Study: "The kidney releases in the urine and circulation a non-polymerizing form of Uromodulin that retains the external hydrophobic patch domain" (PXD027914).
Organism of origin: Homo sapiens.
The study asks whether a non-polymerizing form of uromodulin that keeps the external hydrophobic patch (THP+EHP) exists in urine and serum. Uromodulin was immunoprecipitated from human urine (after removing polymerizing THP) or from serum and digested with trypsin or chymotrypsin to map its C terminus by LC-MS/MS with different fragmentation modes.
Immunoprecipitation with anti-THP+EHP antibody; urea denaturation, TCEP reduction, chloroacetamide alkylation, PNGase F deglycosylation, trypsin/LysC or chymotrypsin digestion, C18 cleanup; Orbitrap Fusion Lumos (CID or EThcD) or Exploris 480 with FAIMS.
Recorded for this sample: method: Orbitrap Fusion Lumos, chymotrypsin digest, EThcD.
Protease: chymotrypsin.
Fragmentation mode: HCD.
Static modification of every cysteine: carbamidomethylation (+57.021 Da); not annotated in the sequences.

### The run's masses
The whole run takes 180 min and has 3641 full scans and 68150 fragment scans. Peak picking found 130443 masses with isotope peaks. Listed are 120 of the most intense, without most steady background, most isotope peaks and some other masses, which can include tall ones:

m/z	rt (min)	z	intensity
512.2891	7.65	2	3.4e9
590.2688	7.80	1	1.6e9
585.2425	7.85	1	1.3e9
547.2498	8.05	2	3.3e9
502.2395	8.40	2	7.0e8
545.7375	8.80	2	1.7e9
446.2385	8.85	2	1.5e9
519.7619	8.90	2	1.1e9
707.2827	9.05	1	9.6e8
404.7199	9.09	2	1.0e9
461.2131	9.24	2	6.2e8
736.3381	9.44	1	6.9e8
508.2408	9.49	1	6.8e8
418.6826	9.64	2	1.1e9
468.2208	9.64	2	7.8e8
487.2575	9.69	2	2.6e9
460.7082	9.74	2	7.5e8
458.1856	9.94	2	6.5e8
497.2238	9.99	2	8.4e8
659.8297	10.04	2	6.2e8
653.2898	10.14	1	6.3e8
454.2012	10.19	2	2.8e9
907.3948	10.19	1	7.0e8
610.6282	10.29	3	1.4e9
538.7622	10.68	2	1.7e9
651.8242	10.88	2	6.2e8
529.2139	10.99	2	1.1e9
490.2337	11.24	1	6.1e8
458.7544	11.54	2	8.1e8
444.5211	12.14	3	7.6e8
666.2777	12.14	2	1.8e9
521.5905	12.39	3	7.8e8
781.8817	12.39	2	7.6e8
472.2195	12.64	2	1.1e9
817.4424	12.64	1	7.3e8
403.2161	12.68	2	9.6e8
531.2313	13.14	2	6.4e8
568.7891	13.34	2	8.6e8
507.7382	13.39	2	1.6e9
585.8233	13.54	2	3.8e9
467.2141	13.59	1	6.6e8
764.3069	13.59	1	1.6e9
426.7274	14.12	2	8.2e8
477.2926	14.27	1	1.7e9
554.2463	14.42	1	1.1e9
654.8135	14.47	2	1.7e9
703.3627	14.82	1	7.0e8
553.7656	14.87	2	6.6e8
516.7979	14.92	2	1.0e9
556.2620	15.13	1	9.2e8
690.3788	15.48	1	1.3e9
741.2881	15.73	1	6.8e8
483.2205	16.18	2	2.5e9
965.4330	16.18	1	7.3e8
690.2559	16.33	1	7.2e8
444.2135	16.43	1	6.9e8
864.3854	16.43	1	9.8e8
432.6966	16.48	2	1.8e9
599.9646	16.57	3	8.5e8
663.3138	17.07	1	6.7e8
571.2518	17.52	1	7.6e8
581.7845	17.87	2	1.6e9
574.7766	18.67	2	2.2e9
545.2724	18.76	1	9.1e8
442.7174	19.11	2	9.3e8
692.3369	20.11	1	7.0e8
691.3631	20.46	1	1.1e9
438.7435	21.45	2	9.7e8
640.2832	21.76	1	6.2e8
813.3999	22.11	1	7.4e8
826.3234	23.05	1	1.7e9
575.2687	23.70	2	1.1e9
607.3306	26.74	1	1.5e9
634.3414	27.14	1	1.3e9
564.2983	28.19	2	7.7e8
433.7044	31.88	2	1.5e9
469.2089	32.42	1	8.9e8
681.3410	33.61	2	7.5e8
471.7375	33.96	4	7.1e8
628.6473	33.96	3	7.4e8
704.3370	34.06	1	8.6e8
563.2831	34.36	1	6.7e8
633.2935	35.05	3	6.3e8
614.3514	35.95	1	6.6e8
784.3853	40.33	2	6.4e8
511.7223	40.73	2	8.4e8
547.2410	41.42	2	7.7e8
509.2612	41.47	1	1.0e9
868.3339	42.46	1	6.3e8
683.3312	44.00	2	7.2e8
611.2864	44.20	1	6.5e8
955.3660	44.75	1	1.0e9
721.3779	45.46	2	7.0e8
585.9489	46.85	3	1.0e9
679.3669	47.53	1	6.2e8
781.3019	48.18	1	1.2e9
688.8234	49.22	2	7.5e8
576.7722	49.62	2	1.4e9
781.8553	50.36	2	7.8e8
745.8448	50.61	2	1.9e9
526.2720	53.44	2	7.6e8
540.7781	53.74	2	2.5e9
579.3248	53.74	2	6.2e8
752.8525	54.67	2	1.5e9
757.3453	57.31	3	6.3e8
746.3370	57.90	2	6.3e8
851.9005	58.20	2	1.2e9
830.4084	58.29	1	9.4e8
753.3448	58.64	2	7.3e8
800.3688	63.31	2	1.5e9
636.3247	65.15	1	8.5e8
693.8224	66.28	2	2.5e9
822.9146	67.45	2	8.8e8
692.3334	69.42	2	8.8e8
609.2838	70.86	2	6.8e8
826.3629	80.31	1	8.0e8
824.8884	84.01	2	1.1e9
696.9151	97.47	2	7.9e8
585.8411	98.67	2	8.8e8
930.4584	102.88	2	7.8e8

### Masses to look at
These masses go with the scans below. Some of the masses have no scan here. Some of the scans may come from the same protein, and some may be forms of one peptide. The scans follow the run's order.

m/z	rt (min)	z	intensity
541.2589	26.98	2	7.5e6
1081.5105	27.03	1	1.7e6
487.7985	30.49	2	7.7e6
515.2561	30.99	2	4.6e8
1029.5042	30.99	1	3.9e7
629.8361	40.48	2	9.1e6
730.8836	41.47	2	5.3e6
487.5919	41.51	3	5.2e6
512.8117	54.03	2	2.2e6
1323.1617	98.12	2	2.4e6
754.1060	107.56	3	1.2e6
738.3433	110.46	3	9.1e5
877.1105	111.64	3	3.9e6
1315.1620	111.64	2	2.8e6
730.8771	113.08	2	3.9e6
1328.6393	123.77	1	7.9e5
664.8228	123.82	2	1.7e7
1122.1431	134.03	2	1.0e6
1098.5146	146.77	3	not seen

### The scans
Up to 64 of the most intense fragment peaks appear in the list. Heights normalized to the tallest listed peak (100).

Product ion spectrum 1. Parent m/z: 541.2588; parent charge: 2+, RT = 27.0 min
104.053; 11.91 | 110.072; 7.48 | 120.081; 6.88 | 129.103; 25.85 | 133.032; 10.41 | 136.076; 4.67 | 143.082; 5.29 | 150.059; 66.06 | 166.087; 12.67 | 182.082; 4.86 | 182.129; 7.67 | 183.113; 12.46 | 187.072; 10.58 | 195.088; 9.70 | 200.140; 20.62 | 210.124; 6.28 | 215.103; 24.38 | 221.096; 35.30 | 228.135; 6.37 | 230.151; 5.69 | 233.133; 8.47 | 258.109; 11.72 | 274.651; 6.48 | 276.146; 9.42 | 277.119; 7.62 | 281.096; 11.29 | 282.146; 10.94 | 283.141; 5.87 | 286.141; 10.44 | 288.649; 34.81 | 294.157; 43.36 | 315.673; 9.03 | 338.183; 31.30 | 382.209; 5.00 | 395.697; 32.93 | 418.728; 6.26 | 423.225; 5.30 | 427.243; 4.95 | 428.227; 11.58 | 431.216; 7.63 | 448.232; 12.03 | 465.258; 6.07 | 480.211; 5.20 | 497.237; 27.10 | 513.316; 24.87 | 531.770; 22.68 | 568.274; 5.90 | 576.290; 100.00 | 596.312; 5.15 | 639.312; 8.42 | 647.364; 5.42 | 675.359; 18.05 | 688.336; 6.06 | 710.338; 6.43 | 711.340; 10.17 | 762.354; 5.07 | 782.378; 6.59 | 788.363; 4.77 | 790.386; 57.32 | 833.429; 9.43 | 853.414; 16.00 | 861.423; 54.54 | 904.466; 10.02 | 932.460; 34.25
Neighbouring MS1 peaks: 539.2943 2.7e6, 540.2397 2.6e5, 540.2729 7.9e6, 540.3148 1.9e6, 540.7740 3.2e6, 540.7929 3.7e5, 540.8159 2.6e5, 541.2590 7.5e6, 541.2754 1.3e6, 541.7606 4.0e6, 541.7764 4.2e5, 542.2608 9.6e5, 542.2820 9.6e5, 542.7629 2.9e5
Top candidate: HGVPGQVDAAM, very strong, 99%
Peak identities: {"imm. M": 104.05, "imm. H": 110.07, "internal AA": 143.08, "y1": 150.06, "internal DA": 187.07, "b2": 195.09, "internal QV-CO": 200.14, "internal VD": 215.10, "y2": 221.10, "internal QV": 228.14, "internal DAA": 258.11, "b3-H2O": 276.15, "internal PGQ": 283.14, "internal VDA": 286.14, "b6²⁺": 288.65, "b3": 294.16, "b7²⁺": 338.18, "internal VPGQ": 382.21, "b8²⁺": 395.70, "b9²⁺": 431.22, "b5": 448.23, "internal PGQVD": 497.24, "internal PGQVDA": 568.27, "b6": 576.29, "a7": 647.36, "b7": 675.36, "y8": 788.36, "b8": 790.39, "a9": 833.43, "b9": 861.42, "a10": 904.47, "b10": 932.46}

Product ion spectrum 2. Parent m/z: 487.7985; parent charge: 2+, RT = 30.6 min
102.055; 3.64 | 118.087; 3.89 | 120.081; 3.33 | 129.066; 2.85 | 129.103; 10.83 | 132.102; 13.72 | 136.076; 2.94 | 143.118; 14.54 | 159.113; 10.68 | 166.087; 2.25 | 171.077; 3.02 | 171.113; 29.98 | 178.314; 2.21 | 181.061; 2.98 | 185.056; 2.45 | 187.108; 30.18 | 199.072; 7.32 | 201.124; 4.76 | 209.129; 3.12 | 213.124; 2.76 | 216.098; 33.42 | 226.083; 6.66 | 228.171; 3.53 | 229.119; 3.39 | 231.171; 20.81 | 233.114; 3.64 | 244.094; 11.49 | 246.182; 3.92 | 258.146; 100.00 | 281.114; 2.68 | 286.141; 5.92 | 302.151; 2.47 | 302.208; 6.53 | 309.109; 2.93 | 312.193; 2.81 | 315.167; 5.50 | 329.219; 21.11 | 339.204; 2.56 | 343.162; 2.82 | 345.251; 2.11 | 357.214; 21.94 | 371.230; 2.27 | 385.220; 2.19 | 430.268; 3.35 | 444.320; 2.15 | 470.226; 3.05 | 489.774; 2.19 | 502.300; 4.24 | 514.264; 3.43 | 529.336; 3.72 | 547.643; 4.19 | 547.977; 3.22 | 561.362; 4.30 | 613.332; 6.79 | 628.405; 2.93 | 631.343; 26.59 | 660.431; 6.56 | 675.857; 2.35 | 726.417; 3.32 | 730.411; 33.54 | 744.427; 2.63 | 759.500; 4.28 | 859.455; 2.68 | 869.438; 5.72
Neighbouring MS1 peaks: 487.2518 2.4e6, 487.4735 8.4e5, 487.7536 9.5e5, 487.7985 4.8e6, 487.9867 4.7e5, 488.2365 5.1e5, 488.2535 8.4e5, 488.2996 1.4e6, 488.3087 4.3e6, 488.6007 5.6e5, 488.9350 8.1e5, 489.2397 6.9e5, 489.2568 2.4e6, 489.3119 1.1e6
Top candidate: TNVVKTTVL, very strong, 99%
Peak identities: {"y1": 132.10, "b2-NH3": 199.07, "b2": 216.10, "y2": 231.17, "b3": 315.17, "y5": 561.36, "y6": 660.43, "b7-H2O": 726.42, "b7": 744.43, "y7": 759.50}

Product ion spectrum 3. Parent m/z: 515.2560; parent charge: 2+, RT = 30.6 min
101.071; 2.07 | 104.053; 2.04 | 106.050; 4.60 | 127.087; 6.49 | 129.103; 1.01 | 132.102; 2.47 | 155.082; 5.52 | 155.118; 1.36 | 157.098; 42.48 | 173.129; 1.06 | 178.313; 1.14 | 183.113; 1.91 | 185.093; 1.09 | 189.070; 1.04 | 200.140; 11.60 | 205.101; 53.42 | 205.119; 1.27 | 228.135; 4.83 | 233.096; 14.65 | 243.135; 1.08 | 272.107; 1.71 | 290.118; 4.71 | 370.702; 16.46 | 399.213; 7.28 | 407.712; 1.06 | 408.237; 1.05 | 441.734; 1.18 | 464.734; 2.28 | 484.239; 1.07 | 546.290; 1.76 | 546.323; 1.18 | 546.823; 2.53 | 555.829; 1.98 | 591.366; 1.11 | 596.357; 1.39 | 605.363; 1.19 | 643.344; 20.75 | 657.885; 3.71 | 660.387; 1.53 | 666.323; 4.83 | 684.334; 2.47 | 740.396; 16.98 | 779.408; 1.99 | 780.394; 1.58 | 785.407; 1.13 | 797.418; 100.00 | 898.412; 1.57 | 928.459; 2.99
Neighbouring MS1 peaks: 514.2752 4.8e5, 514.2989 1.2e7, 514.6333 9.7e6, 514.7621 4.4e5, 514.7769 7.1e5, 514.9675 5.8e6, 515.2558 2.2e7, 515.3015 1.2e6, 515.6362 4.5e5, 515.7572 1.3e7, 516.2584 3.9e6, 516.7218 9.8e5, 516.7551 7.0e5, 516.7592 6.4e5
Top candidate: TMGPPREEL, very strong, 99%
Peak identities: {"imm. M": 104.05, "internal GP-CO": 127.09, "y1": 132.10, "internal GP": 155.08, "internal MG": 189.07, "a2": 205.10, "b2": 233.10, "y2-H2O": 243.14, "b3-H2O": 272.11, "b3": 290.12, "y6²⁺": 370.70, "y7²⁺": 399.21, "internal GPPR": 408.24, "y8²⁺": 464.73, "y4": 546.29, "y5": 643.34, "y6": 740.40, "y7-H2O": 779.41, "y7-NH3": 780.39, "y7": 797.42, "b8": 898.41, "y8": 928.46}

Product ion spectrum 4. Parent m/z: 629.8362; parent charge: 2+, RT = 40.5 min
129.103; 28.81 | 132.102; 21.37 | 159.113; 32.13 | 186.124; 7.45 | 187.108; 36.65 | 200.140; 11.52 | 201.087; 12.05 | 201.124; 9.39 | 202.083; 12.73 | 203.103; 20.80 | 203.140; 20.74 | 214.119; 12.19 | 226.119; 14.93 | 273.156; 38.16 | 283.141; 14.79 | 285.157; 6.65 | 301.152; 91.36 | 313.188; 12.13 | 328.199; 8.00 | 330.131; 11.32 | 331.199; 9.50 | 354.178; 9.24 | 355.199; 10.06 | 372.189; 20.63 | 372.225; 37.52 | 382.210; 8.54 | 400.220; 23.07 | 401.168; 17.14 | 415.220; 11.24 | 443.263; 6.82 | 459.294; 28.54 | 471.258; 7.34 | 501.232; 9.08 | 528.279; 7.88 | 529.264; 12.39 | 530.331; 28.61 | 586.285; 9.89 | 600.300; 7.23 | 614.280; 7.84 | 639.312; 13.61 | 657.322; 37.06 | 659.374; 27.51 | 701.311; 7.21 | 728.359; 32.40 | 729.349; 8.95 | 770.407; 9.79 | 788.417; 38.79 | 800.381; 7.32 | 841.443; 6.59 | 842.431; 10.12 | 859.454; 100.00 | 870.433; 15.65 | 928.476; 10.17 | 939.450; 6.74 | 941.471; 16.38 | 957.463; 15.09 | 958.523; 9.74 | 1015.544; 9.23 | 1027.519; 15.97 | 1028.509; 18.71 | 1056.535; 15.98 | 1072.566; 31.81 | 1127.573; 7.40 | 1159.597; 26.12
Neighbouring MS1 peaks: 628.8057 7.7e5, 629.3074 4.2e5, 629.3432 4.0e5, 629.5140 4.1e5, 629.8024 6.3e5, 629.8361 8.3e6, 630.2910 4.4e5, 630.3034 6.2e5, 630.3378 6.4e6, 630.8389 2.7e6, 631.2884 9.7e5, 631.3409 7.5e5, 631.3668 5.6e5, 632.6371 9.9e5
Top candidate: VSGGVAEEAKQAL, very strong, 99%
Peak identities: {"y1": 132.10, "a2": 159.11, "b2": 187.11, "internal AK": 200.14, "internal AE": 201.09, "internal SGG": 202.08, "y2": 203.14, "internal GGV": 214.12, "b3-H2O": 226.12, "a4": 273.16, "b4-H2O": 283.14, "internal GGVA": 285.16, "b4": 301.15, "y3-H2O": 313.19, "internal AKQ": 328.20, "internal AEE": 330.13, "y3": 331.20, "a5": 372.23, "b5-H2O": 382.21, "b5": 400.22, "internal AEEA": 401.17, "a6": 443.26, "y4": 459.29, "b6": 471.26, "y5": 530.33, "b7": 600.30, "y6": 659.37, "b8": 729.35, "y7-H2O": 770.41, "y7": 788.42, "b9": 800.38, "y8-H2O": 841.44, "y8-NH3": 842.43, "y8": 859.45, "b10": 928.48, "y9": 958.52, "y10": 1015.54, "b11": 1056.54, "y11": 1072.57, "b12": 1127.57, "y12": 1159.60}

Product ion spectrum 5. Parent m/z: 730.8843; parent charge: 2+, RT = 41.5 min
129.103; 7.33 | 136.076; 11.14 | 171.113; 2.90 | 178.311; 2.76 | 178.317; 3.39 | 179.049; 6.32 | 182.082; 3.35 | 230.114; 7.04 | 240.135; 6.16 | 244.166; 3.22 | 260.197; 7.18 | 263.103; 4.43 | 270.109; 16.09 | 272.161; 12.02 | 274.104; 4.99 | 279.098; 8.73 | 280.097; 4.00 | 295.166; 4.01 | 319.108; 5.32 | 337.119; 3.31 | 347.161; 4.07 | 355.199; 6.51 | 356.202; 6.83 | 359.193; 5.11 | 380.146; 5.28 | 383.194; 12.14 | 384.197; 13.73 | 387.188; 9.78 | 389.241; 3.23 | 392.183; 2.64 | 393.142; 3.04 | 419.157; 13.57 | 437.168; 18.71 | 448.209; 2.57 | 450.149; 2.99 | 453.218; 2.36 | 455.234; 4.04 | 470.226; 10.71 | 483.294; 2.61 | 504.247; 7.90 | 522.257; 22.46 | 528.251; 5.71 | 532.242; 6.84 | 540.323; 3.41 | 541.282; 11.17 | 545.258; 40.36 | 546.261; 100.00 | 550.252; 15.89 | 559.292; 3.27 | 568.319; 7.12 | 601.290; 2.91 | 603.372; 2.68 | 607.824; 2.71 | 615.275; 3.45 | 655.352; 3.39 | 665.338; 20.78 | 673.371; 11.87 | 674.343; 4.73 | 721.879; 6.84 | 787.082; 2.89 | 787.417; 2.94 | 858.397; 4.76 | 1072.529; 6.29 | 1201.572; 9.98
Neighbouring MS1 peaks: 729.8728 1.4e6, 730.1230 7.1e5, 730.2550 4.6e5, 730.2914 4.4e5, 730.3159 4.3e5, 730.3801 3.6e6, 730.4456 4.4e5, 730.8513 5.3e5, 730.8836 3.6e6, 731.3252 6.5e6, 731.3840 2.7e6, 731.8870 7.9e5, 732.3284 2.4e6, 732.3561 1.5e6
Top candidate: DLRDDKDTIEKL, very strong, 99%
Peak identities: {"y2": 260.20, "y3": 389.24, "b9-NH3²⁺": 528.25, "b10²⁺": 601.29, "y5": 603.37, "y10-H2O²⁺": 607.82, "b5": 615.28, "b11²⁺": 665.34, "y11²⁺": 673.37, "precursor-H2O²⁺": 721.88, "b7": 858.40, "b9": 1072.53, "b10": 1201.57}

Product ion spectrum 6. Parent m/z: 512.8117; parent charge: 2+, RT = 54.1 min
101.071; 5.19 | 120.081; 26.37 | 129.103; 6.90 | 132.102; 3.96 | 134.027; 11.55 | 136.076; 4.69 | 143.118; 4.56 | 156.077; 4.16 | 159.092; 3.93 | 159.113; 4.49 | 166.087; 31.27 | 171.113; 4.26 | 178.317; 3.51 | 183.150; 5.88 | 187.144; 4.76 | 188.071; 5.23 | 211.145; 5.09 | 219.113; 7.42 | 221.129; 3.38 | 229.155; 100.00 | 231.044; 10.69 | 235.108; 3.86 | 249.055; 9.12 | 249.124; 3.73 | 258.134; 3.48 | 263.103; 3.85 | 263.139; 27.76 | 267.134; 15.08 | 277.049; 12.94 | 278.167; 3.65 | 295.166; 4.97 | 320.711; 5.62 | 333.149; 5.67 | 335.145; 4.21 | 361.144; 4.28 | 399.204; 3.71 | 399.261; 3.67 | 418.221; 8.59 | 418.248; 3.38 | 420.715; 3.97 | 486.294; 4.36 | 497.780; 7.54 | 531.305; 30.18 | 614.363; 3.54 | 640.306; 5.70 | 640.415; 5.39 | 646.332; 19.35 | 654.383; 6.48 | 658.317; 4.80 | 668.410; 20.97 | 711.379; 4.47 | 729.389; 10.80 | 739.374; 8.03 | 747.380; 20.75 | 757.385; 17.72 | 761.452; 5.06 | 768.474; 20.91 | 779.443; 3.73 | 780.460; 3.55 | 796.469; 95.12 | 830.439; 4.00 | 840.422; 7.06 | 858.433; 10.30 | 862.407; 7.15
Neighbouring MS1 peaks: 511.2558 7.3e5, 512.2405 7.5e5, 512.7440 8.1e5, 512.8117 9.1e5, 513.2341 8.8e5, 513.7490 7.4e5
Top candidate: TLRSPLQPL, strong, 90%
Peak identities: {"imm. Q": 101.07, "y1": 132.10, "a2": 187.14, "y2-H2O": 211.15, "b4-NH3²⁺": 221.13, "y2": 229.16, "b5²⁺": 278.17, "a6": 640.42, "y6": 654.38, "b6": 668.41, "a7": 768.47, "b7-NH3": 779.44, "b7": 796.47}

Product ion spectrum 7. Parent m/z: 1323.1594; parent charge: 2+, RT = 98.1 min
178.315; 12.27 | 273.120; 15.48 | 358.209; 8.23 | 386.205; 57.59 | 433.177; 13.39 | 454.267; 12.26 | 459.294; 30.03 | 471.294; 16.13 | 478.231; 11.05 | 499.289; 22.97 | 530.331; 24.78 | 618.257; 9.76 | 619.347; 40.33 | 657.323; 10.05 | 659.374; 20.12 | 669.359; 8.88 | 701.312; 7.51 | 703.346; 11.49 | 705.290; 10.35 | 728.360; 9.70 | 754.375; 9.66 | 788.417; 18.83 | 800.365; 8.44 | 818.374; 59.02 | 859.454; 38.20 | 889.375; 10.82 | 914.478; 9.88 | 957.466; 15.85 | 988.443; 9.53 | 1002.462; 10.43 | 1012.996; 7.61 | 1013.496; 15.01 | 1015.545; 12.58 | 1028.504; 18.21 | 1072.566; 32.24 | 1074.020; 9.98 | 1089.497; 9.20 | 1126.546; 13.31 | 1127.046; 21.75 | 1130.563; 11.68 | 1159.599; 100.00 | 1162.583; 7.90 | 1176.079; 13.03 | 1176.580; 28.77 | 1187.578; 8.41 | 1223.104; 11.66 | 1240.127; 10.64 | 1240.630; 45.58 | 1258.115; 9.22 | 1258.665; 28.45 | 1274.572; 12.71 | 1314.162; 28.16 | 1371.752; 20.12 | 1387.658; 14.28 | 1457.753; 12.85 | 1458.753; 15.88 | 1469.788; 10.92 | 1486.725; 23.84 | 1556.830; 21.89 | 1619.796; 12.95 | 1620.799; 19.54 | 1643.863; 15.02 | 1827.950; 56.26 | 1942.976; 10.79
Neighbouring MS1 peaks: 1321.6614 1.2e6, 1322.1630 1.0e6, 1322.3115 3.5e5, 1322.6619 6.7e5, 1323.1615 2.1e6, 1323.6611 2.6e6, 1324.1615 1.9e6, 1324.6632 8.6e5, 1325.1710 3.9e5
Compared with scan 4, this peptide measures about 1386.65 Da heavier. Shared peaks include that scan's y4, y5, y6, y7, y8, y10, y11 and y12.
Top candidate: ISGQIGM[Oxidation]DPSSGQLVSGGVAEEAKQAL, very strong, 99%
Peak identities: {"internal SGQ": 273.12, "a4": 358.21, "b4": 386.21, "internal IGM[Oxidation]D": 433.18, "y4": 459.29, "a5": 471.29, "b5": 499.29, "y5": 530.33, "y6": 659.37, "b7": 703.35, "b8-CH4SO": 754.38, "y7": 788.42, "b8-H2O": 800.37, "b8": 818.37, "y8": 859.45, "y19²⁺": 914.48, "b10": 1002.46, "y10": 1015.55, "y11": 1072.57, "y22²⁺": 1074.02, "b11": 1089.50, "y23²⁺": 1130.56, "y12": 1159.60, "y25²⁺": 1223.10, "y26-NH3²⁺": 1258.12, "y13": 1258.67, "b13": 1274.57, "precursor-H2O²⁺": 1314.16, "y14": 1371.75, "b14": 1387.66, "b15": 1486.73, "y16": 1556.83, "y17": 1643.86, "y19": 1827.95, "y20": 1942.98}

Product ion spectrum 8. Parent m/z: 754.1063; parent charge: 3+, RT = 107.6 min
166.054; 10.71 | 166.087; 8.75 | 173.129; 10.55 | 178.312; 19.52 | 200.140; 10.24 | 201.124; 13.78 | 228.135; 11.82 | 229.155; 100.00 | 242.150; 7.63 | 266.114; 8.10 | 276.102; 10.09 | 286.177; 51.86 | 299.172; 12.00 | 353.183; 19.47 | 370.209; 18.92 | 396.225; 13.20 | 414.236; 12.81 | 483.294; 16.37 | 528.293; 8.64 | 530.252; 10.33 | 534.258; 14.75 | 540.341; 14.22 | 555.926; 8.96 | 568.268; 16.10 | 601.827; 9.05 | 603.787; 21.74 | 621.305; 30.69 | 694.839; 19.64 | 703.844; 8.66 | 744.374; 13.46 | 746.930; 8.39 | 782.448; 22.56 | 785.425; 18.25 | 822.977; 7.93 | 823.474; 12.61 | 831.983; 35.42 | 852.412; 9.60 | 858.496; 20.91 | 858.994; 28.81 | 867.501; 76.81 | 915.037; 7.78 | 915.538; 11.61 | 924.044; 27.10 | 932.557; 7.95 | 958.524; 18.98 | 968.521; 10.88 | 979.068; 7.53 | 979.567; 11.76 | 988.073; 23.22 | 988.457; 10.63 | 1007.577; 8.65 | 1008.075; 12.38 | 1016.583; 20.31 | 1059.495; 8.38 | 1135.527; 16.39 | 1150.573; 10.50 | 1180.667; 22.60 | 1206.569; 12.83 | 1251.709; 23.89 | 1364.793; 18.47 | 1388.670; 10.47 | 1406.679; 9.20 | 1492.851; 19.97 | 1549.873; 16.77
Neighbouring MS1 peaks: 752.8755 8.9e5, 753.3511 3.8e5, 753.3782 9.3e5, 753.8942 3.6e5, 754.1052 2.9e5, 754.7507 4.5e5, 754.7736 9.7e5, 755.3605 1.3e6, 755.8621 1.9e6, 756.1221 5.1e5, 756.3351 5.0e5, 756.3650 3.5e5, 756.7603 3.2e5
Top candidate: QVAALPKGSRIEIEAVAIQGPL, very strong, 99%
Peak identities: {"a2": 200.14, "b2": 228.14, "y2": 229.16, "internal IQ": 242.15, "y3": 286.18, "b3": 299.17, "b4-NH3": 353.18, "b4": 370.21, "y4-H2O": 396.23, "y4": 414.24, "b5": 483.29, "b14²⁺": 746.93, "b15²⁺": 782.45, "b16-H2O²⁺": 822.98, "b16-NH3²⁺": 823.47, "b16²⁺": 831.98, "b17-H2O²⁺": 858.50, "b17-NH3²⁺": 858.99, "b17²⁺": 867.50, "b18-H2O²⁺": 915.04, "b18-NH3²⁺": 915.54, "b18²⁺": 924.04, "b19-H2O²⁺": 979.07, "b19-NH3²⁺": 979.57, "b19²⁺": 988.07, "b20-H2O²⁺": 1007.58, "b20-NH3²⁺": 1008.08, "b20²⁺": 1016.58, "b14": 1492.85}

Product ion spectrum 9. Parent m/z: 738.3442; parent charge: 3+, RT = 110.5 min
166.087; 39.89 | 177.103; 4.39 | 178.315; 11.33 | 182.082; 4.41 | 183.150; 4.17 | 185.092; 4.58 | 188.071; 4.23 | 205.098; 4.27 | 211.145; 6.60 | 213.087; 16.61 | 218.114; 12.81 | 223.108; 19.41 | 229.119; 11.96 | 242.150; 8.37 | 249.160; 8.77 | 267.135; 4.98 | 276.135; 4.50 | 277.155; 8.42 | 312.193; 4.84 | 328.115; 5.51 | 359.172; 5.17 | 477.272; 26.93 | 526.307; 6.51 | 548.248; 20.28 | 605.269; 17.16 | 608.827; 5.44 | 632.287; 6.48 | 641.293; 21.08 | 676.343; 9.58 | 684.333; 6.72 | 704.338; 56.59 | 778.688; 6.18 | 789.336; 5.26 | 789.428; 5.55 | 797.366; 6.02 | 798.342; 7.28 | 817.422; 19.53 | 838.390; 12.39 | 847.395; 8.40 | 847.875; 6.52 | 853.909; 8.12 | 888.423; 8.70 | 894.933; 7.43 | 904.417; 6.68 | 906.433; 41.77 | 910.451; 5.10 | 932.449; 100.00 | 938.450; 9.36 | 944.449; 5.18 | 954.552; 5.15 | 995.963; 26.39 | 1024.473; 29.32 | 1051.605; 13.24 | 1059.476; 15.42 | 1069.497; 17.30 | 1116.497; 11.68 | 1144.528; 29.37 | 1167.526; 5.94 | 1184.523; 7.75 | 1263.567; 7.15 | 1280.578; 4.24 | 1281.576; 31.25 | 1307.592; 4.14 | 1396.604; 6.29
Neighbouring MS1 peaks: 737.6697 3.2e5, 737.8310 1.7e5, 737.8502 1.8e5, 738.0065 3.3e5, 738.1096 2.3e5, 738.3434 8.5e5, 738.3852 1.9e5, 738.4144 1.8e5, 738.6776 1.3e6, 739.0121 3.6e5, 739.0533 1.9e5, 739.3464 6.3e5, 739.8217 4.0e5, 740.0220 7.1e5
Top candidate: RFEDGVLDPDYPRN[Deamidated]ISDGF, very strong, 98%
Peak identities: {"y1": 166.09, "internal DP-CO": 185.09, "y2-H2O": 205.10, "internal DP": 213.09, "y2": 223.11, "internal LD": 229.12, "internal DPD": 328.12, "b4": 548.25, "b5": 605.27, "y11-H2O²⁺": 632.29, "y11²⁺": 641.29, "a6": 676.34, "internal PRN[Deamidated]ISD": 684.33, "b6": 704.34, "a7": 789.43, "b7": 817.42, "b14²⁺": 838.39, "y8-H2O": 888.42, "b15²⁺": 894.93, "y8": 906.43, "b8": 932.45, "b16²⁺": 938.45, "b17²⁺": 995.96, "b18²⁺": 1024.47, "y9": 1069.50, "b10": 1144.53, "y10": 1184.52, "y11-H2O": 1263.57, "y11": 1281.58, "b11": 1307.59, "y12": 1396.60}

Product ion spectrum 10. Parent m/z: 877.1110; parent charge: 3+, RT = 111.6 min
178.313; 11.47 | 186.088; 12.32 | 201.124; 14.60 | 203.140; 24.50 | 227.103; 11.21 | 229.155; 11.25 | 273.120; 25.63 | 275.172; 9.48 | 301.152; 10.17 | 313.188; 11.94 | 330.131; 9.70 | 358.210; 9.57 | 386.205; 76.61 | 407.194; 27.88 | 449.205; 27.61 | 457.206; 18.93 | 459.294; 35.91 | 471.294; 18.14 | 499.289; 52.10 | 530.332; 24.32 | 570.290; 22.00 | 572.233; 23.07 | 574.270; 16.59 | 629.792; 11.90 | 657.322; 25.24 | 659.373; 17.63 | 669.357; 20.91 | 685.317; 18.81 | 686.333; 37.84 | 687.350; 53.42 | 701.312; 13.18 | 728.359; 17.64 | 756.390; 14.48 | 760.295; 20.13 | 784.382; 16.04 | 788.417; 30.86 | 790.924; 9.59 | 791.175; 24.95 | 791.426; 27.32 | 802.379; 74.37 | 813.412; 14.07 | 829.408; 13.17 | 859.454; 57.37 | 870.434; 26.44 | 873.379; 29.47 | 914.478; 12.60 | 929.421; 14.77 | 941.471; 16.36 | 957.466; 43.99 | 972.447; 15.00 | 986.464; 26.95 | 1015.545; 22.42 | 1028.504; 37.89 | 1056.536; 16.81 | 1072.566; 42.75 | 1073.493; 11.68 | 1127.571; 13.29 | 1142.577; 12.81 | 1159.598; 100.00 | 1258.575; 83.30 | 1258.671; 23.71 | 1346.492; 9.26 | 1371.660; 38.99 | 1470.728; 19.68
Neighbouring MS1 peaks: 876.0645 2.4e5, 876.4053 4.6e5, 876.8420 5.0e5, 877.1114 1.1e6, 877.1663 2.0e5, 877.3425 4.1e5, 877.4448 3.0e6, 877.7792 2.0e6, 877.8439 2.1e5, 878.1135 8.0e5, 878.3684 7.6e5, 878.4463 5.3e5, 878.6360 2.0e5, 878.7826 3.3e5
Compared with scan 7, the neutral mass is about 15.99 Da lighter. Shared peaks include that scan's y6, y7, y8, y10, y11, y12, y13 and y19²⁺. Shifted by that mass: scan 7's b7 to 687.35, b8 to 802.38, b10 to 986.46, b11 to 1073.49, b13 to 1258.58.
Top candidate: ISGQIGMDPSSGQLVSGGVAEEAKQAL, very strong, 99%
Peak identities: {"internal GQ": 186.09, "b2": 201.12, "y2": 203.14, "internal SGQ": 273.12, "internal VSGG": 301.15, "y3-H2O": 313.19, "internal AEE": 330.13, "a4": 358.21, "b4": 386.21, "internal PSSGQ": 457.21, "y4": 459.29, "a5": 471.29, "b5": 499.29, "y5": 530.33, "internal PSSGQL": 570.29, "y6": 659.37, "b7": 687.35, "y7": 788.42, "b8": 802.38, "y8": 859.45, "y19²⁺": 914.48, "b10": 986.46, "y10": 1015.55, "y21-H2O²⁺": 1028.50, "y11": 1072.57, "b11": 1073.49, "y12-NH3": 1142.58, "y12": 1159.60, "b13": 1258.58, "y13": 1258.67, "b14": 1371.66, "b15": 1470.73}

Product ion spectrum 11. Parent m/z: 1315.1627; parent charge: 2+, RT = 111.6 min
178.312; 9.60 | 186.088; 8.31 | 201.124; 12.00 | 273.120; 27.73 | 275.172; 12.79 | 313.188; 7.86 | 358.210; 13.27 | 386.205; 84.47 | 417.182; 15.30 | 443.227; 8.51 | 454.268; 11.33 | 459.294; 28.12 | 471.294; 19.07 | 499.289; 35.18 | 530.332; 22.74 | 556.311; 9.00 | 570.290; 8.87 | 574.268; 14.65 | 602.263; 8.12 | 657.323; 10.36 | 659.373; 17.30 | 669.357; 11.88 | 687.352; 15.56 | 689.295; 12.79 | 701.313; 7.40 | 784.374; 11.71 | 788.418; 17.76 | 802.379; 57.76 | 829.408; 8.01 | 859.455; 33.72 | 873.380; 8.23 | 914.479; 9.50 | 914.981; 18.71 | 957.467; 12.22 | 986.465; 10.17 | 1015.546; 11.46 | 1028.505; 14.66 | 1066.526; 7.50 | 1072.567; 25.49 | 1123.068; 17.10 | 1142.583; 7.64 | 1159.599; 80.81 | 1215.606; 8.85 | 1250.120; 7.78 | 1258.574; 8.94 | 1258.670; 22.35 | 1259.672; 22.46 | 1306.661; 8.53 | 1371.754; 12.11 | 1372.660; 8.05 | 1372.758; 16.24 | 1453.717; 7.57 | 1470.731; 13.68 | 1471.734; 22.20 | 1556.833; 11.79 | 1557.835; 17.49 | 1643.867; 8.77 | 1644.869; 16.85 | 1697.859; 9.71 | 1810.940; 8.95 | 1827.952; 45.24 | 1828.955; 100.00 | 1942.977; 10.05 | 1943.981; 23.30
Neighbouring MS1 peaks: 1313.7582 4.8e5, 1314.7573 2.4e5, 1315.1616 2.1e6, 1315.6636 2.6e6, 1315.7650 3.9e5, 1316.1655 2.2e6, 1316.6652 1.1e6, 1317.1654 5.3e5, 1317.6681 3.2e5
Same neutral mass as scan 10, at another charge and at about the same time. Shared peaks include that scan's y6, y7, y8, y10, y11, y12, y13 and y19²⁺.
Top candidate: ISGQIGMDPSSGQLVSGGVAEEAKQAL, very strong, 99%
Peak identities: {"internal GQ": 186.09, "b2": 201.12, "internal SGQ": 273.12, "y3-H2O": 313.19, "a4": 358.21, "b4": 386.21, "internal IGMD": 417.18, "y4": 459.29, "a5": 471.29, "b5": 499.29, "y5": 530.33, "b6": 556.31, "internal PSSGQL": 570.29, "y6": 659.37, "b7": 687.35, "b8-H2O": 784.37, "y7": 788.42, "b8": 802.38, "y8": 859.46, "y19²⁺": 914.48, "y19²⁺ isotope": 914.98, "b10": 986.47, "y10": 1015.55, "y21-H2O²⁺": 1028.51, "y11": 1072.57, "y12-NH3": 1142.58, "y12": 1159.60, "y26-NH3²⁺": 1250.12, "b13": 1258.57, "y13": 1258.67, "y13 isotope": 1259.67, "precursor-NH3²⁺": 1306.66, "y14": 1371.75, "y14 isotope": 1372.76, "b15-NH3": 1453.72, "b15": 1470.73, "b15 isotope": 1471.73, "y16": 1556.83, "y16 isotope": 1557.84, "y17": 1643.87, "y17 isotope": 1644.87, "y19-NH3": 1810.94, "y19": 1827.95, "y20": 1942.98}

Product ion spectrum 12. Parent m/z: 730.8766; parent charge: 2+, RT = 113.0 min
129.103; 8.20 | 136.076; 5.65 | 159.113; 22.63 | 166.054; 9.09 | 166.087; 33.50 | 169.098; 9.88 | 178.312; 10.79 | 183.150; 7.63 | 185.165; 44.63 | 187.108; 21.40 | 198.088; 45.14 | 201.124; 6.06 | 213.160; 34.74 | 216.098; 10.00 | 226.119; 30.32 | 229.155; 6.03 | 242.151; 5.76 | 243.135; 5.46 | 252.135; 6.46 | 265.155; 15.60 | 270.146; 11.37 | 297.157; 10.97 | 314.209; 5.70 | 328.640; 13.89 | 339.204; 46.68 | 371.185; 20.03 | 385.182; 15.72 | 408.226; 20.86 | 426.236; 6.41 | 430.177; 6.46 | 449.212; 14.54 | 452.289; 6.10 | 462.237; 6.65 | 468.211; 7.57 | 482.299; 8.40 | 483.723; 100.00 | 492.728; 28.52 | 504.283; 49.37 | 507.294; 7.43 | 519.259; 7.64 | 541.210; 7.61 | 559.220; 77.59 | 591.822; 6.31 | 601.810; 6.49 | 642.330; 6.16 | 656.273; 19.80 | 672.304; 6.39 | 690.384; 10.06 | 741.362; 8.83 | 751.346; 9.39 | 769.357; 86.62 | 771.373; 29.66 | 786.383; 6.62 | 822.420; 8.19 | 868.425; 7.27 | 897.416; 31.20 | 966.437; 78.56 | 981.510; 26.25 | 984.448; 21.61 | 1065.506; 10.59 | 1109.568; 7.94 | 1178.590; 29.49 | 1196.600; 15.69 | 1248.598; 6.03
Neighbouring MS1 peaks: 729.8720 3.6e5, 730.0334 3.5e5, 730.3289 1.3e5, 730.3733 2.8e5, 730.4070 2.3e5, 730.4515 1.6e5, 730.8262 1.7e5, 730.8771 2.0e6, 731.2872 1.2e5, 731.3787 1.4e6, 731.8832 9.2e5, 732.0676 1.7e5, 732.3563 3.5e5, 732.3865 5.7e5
Top candidate: LVPATCEPIQSVF, very strong, 99%
Peak identities: {"y1": 166.09, "a2": 185.17, "b2": 213.16, "internal PAT-H2O": 252.14, "y2": 265.16, "internal PAT": 270.15, "internal PIQ": 339.20, "internal PIQS": 426.24, "internal PATC": 430.18, "y4-H2O": 462.24, "b5": 482.30, "internal PATCE": 559.22, "b6": 642.33, "internal PATCEP": 656.27, "y6": 690.38, "b7": 771.37, "b8": 868.43, "b9": 981.51, "b10": 1109.57, "b11-H2O": 1178.59, "b11": 1196.60, "y11": 1248.60}

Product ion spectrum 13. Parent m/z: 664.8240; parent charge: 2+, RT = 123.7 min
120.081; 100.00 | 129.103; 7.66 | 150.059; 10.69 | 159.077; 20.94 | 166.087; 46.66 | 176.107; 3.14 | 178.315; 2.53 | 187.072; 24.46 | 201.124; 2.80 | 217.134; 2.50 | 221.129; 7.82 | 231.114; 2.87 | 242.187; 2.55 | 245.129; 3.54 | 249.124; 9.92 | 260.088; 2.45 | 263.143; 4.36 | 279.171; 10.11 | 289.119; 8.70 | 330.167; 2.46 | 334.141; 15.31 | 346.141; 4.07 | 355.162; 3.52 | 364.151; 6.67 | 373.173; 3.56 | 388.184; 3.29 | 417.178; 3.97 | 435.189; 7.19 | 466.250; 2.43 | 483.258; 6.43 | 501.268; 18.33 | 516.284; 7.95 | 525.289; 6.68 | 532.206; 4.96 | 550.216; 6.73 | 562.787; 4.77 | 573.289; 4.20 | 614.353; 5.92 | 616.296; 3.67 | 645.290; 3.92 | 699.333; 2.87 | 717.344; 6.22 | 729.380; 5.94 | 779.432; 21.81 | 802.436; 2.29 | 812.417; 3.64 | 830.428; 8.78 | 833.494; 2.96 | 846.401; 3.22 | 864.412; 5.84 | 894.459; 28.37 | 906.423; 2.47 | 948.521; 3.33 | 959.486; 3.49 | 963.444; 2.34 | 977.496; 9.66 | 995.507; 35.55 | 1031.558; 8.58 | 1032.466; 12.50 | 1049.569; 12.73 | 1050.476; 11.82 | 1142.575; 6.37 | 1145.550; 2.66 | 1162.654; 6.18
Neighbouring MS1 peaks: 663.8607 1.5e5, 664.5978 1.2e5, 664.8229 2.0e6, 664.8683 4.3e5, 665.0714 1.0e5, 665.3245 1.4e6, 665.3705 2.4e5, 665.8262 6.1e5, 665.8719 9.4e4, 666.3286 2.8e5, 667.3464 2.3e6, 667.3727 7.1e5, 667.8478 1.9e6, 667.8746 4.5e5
Top candidate: DAFTDLKN[Deamidated]GSLF, very strong, 99%
Peak identities: {"imm. F": 120.08, "a2": 159.08, "y1": 166.09, "b2": 187.07, "internal SL": 201.12, "internal FT-CO": 221.13, "internal FT-H2O": 231.11, "internal LK": 242.19, "internal FT": 249.12, "internal N[Deamidated]GS": 260.09, "y2": 279.17, "internal TDL": 330.17, "b3": 334.14, "internal FTD-H2O": 346.14, "internal FTD": 364.15, "internal N[Deamidated]GSL": 373.17, "internal KN[Deamidated]GS": 388.18, "b4-H2O": 417.18, "b4": 435.19, "b5-H2O": 532.21, "b5": 550.22, "y10-H2O²⁺": 562.79, "b6-H2O": 645.29, "y7": 779.43, "y8": 894.46, "b8": 906.42, "b9": 963.44, "y9-H2O": 977.50, "y9": 995.51, "b10-H2O": 1032.47, "b10": 1050.48, "y10": 1142.58, "b11-H2O": 1145.55}

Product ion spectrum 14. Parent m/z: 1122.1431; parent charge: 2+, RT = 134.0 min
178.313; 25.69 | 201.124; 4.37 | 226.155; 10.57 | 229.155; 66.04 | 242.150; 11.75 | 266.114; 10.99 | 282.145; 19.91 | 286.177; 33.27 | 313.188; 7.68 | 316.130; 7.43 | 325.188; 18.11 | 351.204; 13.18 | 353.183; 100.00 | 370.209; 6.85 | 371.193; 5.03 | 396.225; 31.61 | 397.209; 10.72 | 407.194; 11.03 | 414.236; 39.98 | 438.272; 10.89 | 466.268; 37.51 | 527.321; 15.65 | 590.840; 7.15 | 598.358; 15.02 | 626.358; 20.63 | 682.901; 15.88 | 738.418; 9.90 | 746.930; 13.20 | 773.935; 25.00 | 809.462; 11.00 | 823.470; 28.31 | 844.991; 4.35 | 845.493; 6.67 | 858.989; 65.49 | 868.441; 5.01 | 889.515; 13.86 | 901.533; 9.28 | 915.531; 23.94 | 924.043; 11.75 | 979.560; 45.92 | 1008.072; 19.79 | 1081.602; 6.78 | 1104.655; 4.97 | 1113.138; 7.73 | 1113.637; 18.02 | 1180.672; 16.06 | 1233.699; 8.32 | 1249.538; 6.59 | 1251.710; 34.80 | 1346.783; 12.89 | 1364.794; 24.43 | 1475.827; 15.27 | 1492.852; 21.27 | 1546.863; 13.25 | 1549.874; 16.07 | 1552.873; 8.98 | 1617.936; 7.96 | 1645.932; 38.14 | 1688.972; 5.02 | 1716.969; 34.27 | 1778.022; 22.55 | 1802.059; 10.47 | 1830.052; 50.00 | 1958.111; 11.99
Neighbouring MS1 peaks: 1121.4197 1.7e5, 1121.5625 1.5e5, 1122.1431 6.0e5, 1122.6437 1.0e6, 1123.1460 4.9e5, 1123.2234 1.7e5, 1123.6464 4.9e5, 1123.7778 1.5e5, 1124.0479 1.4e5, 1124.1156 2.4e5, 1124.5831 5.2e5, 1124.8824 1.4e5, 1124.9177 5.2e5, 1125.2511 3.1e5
Against scan 8, the neutral mass is about 17.03 Da lighter. Shared peaks include that scan's y2, y3 and y4. Shifted by that mass, divided by the ion's charge: that scan's b3 to 282.15, b4 to 353.18, b5 to 466.27, b14 to 1475.83, b14²⁺ to 738.42.
Top candidate: [Gln->pyro-Glu]-QVAALPKGSRIEIEAVAIQGPL, very strong, 99%
Peak identities: {"internal PK": 226.16, "y2": 229.16, "internal IQ": 242.15, "b3": 282.15, "y3": 286.18, "internal AIQ": 313.19, "a4": 325.19, "b4": 353.18, "internal PKGS": 370.21, "internal EAVA": 371.19, "y4-H2O": 396.23, "y4-NH3": 397.21, "y4": 414.24, "a5": 438.27, "b5": 466.27, "y5": 527.32, "y6": 598.36, "b14²⁺": 738.42, "b15²⁺": 773.94, "b16²⁺": 823.47, "b17²⁺": 858.99, "y17²⁺": 889.52, "b18²⁺": 915.53, "b19²⁺": 979.56, "b20²⁺": 1008.07, "b11": 1104.66, "precursor-H2O²⁺": 1113.14, "precursor-NH3²⁺": 1113.64, "b12": 1233.70, "b13": 1346.78, "b14": 1475.83, "b15": 1546.86, "y15": 1552.87, "a16": 1617.94, "b16": 1645.93, "a17": 1688.97, "b17": 1716.97, "y17": 1778.02, "a18": 1802.06, "b18": 1830.05, "b19": 1958.11}

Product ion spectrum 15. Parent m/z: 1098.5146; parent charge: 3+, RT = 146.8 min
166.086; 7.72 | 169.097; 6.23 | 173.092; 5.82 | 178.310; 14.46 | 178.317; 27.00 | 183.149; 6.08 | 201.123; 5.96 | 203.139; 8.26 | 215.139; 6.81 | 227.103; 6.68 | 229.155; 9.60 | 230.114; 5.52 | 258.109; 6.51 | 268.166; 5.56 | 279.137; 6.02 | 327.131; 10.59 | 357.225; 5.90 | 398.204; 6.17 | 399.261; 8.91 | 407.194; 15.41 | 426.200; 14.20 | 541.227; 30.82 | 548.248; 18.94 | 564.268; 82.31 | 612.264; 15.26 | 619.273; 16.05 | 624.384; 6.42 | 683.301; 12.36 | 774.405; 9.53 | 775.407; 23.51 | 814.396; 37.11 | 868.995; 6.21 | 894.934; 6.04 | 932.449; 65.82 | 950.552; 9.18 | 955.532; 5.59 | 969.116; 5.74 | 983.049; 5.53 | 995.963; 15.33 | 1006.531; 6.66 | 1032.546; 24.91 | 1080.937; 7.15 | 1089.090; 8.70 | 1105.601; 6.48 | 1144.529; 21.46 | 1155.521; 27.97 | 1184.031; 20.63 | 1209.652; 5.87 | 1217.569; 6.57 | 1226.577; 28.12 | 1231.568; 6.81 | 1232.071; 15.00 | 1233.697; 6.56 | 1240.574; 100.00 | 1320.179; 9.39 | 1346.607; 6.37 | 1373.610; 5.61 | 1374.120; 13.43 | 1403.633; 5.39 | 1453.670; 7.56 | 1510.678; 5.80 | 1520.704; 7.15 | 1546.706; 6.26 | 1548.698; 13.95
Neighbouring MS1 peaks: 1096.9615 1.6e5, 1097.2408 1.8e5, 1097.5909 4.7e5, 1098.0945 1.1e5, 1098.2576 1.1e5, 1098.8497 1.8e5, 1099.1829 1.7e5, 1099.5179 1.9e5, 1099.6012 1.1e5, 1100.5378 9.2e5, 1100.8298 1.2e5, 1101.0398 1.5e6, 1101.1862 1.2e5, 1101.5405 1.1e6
Against scan 9, this peptide measures about 1080.51 Da heavier. Shared peaks include scan 9's b4, b8, b10, b15²⁺ and b17²⁺.
Top candidate: RFEDGVLDPDYPRN[Deamidated]ISDGFDGIPDNVDAAL, strong, 85%
Peak identities: {"y2": 203.14, "internal DAA": 258.11, "internal GIP": 268.17, "internal PDN": 327.13, "internal PDNV": 426.20, "internal PDNVD": 541.23, "b4": 548.25, "internal PDNVDA": 612.26, "y8": 814.40, "b15²⁺": 894.93, "b8": 932.45, "b17²⁺": 995.96, "b10": 1144.53, "b20²⁺": 1155.52, "b21²⁺": 1184.03, "b22-H2O²⁺": 1231.57, "b22-NH3²⁺": 1232.07, "b22²⁺": 1240.57, "b24²⁺": 1346.61, "b25²⁺": 1403.63, "b27²⁺": 1510.68}

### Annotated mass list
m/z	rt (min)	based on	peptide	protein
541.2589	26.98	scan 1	HGVPGQVDAAM	VTN
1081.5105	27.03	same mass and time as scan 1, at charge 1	HGVPGQVDAAM	VTN
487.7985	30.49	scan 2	TNVVKTTVL	RIDA
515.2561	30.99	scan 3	TMGPPREEL	-
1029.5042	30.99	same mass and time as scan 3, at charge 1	TMGPPREEL	-
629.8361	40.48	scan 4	VSGGVAEEAKQAL	RIDA
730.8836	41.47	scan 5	DLRDDKDTIEKL	RAC1 (or a close relative)
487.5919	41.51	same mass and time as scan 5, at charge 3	DLRDDKDTIEKL	RAC1 (or a close relative)
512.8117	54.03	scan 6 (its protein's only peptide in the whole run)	TLRSPLQPL	LRP10 (rests on one peptide)
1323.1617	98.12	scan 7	ISGQIGM[Oxidation]DPSSGQLVSGGVAEEAKQAL	RIDA
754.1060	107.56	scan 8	QVAALPKGSRIEIEAVAIQGPL	RIDA
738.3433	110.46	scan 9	RFEDGVLDPDYPRN[Deamidated]ISDGF	VTN
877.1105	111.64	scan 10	ISGQIGMDPSSGQLVSGGVAEEAKQAL	RIDA
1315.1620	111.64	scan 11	ISGQIGMDPSSGQLVSGGVAEEAKQAL	RIDA
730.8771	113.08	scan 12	LVPATCEPIQSVF	VTN
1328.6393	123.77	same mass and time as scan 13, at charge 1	DAFTDLKN[Deamidated]GSLF	VTN
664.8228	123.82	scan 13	DAFTDLKN[Deamidated]GSLF	VTN
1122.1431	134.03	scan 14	[Gln->pyro-Glu]-QVAALPKGSRIEIEAVAIQGPL	RIDA
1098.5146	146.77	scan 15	RFEDGVLDPDYPRN[Deamidated]ISDGFDGIPDNVDAAL	VTN

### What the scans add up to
- Scans 1, 9, 12, 13 and 15: 5 peptides of Vitronectin (VTN, P04004). These scans cover residues 162-173, 229-258, 340-350 and 425-437 of its 478 residues.
- Scans 2, 4, 7, 8, 10, 11 and 14: 4 peptides of 2-iminobutanoate/2-iminopropanoate deaminase (RIDA, P52758). These scans cover residues 33-59, 74-82 and 111-132 of its 137 residues.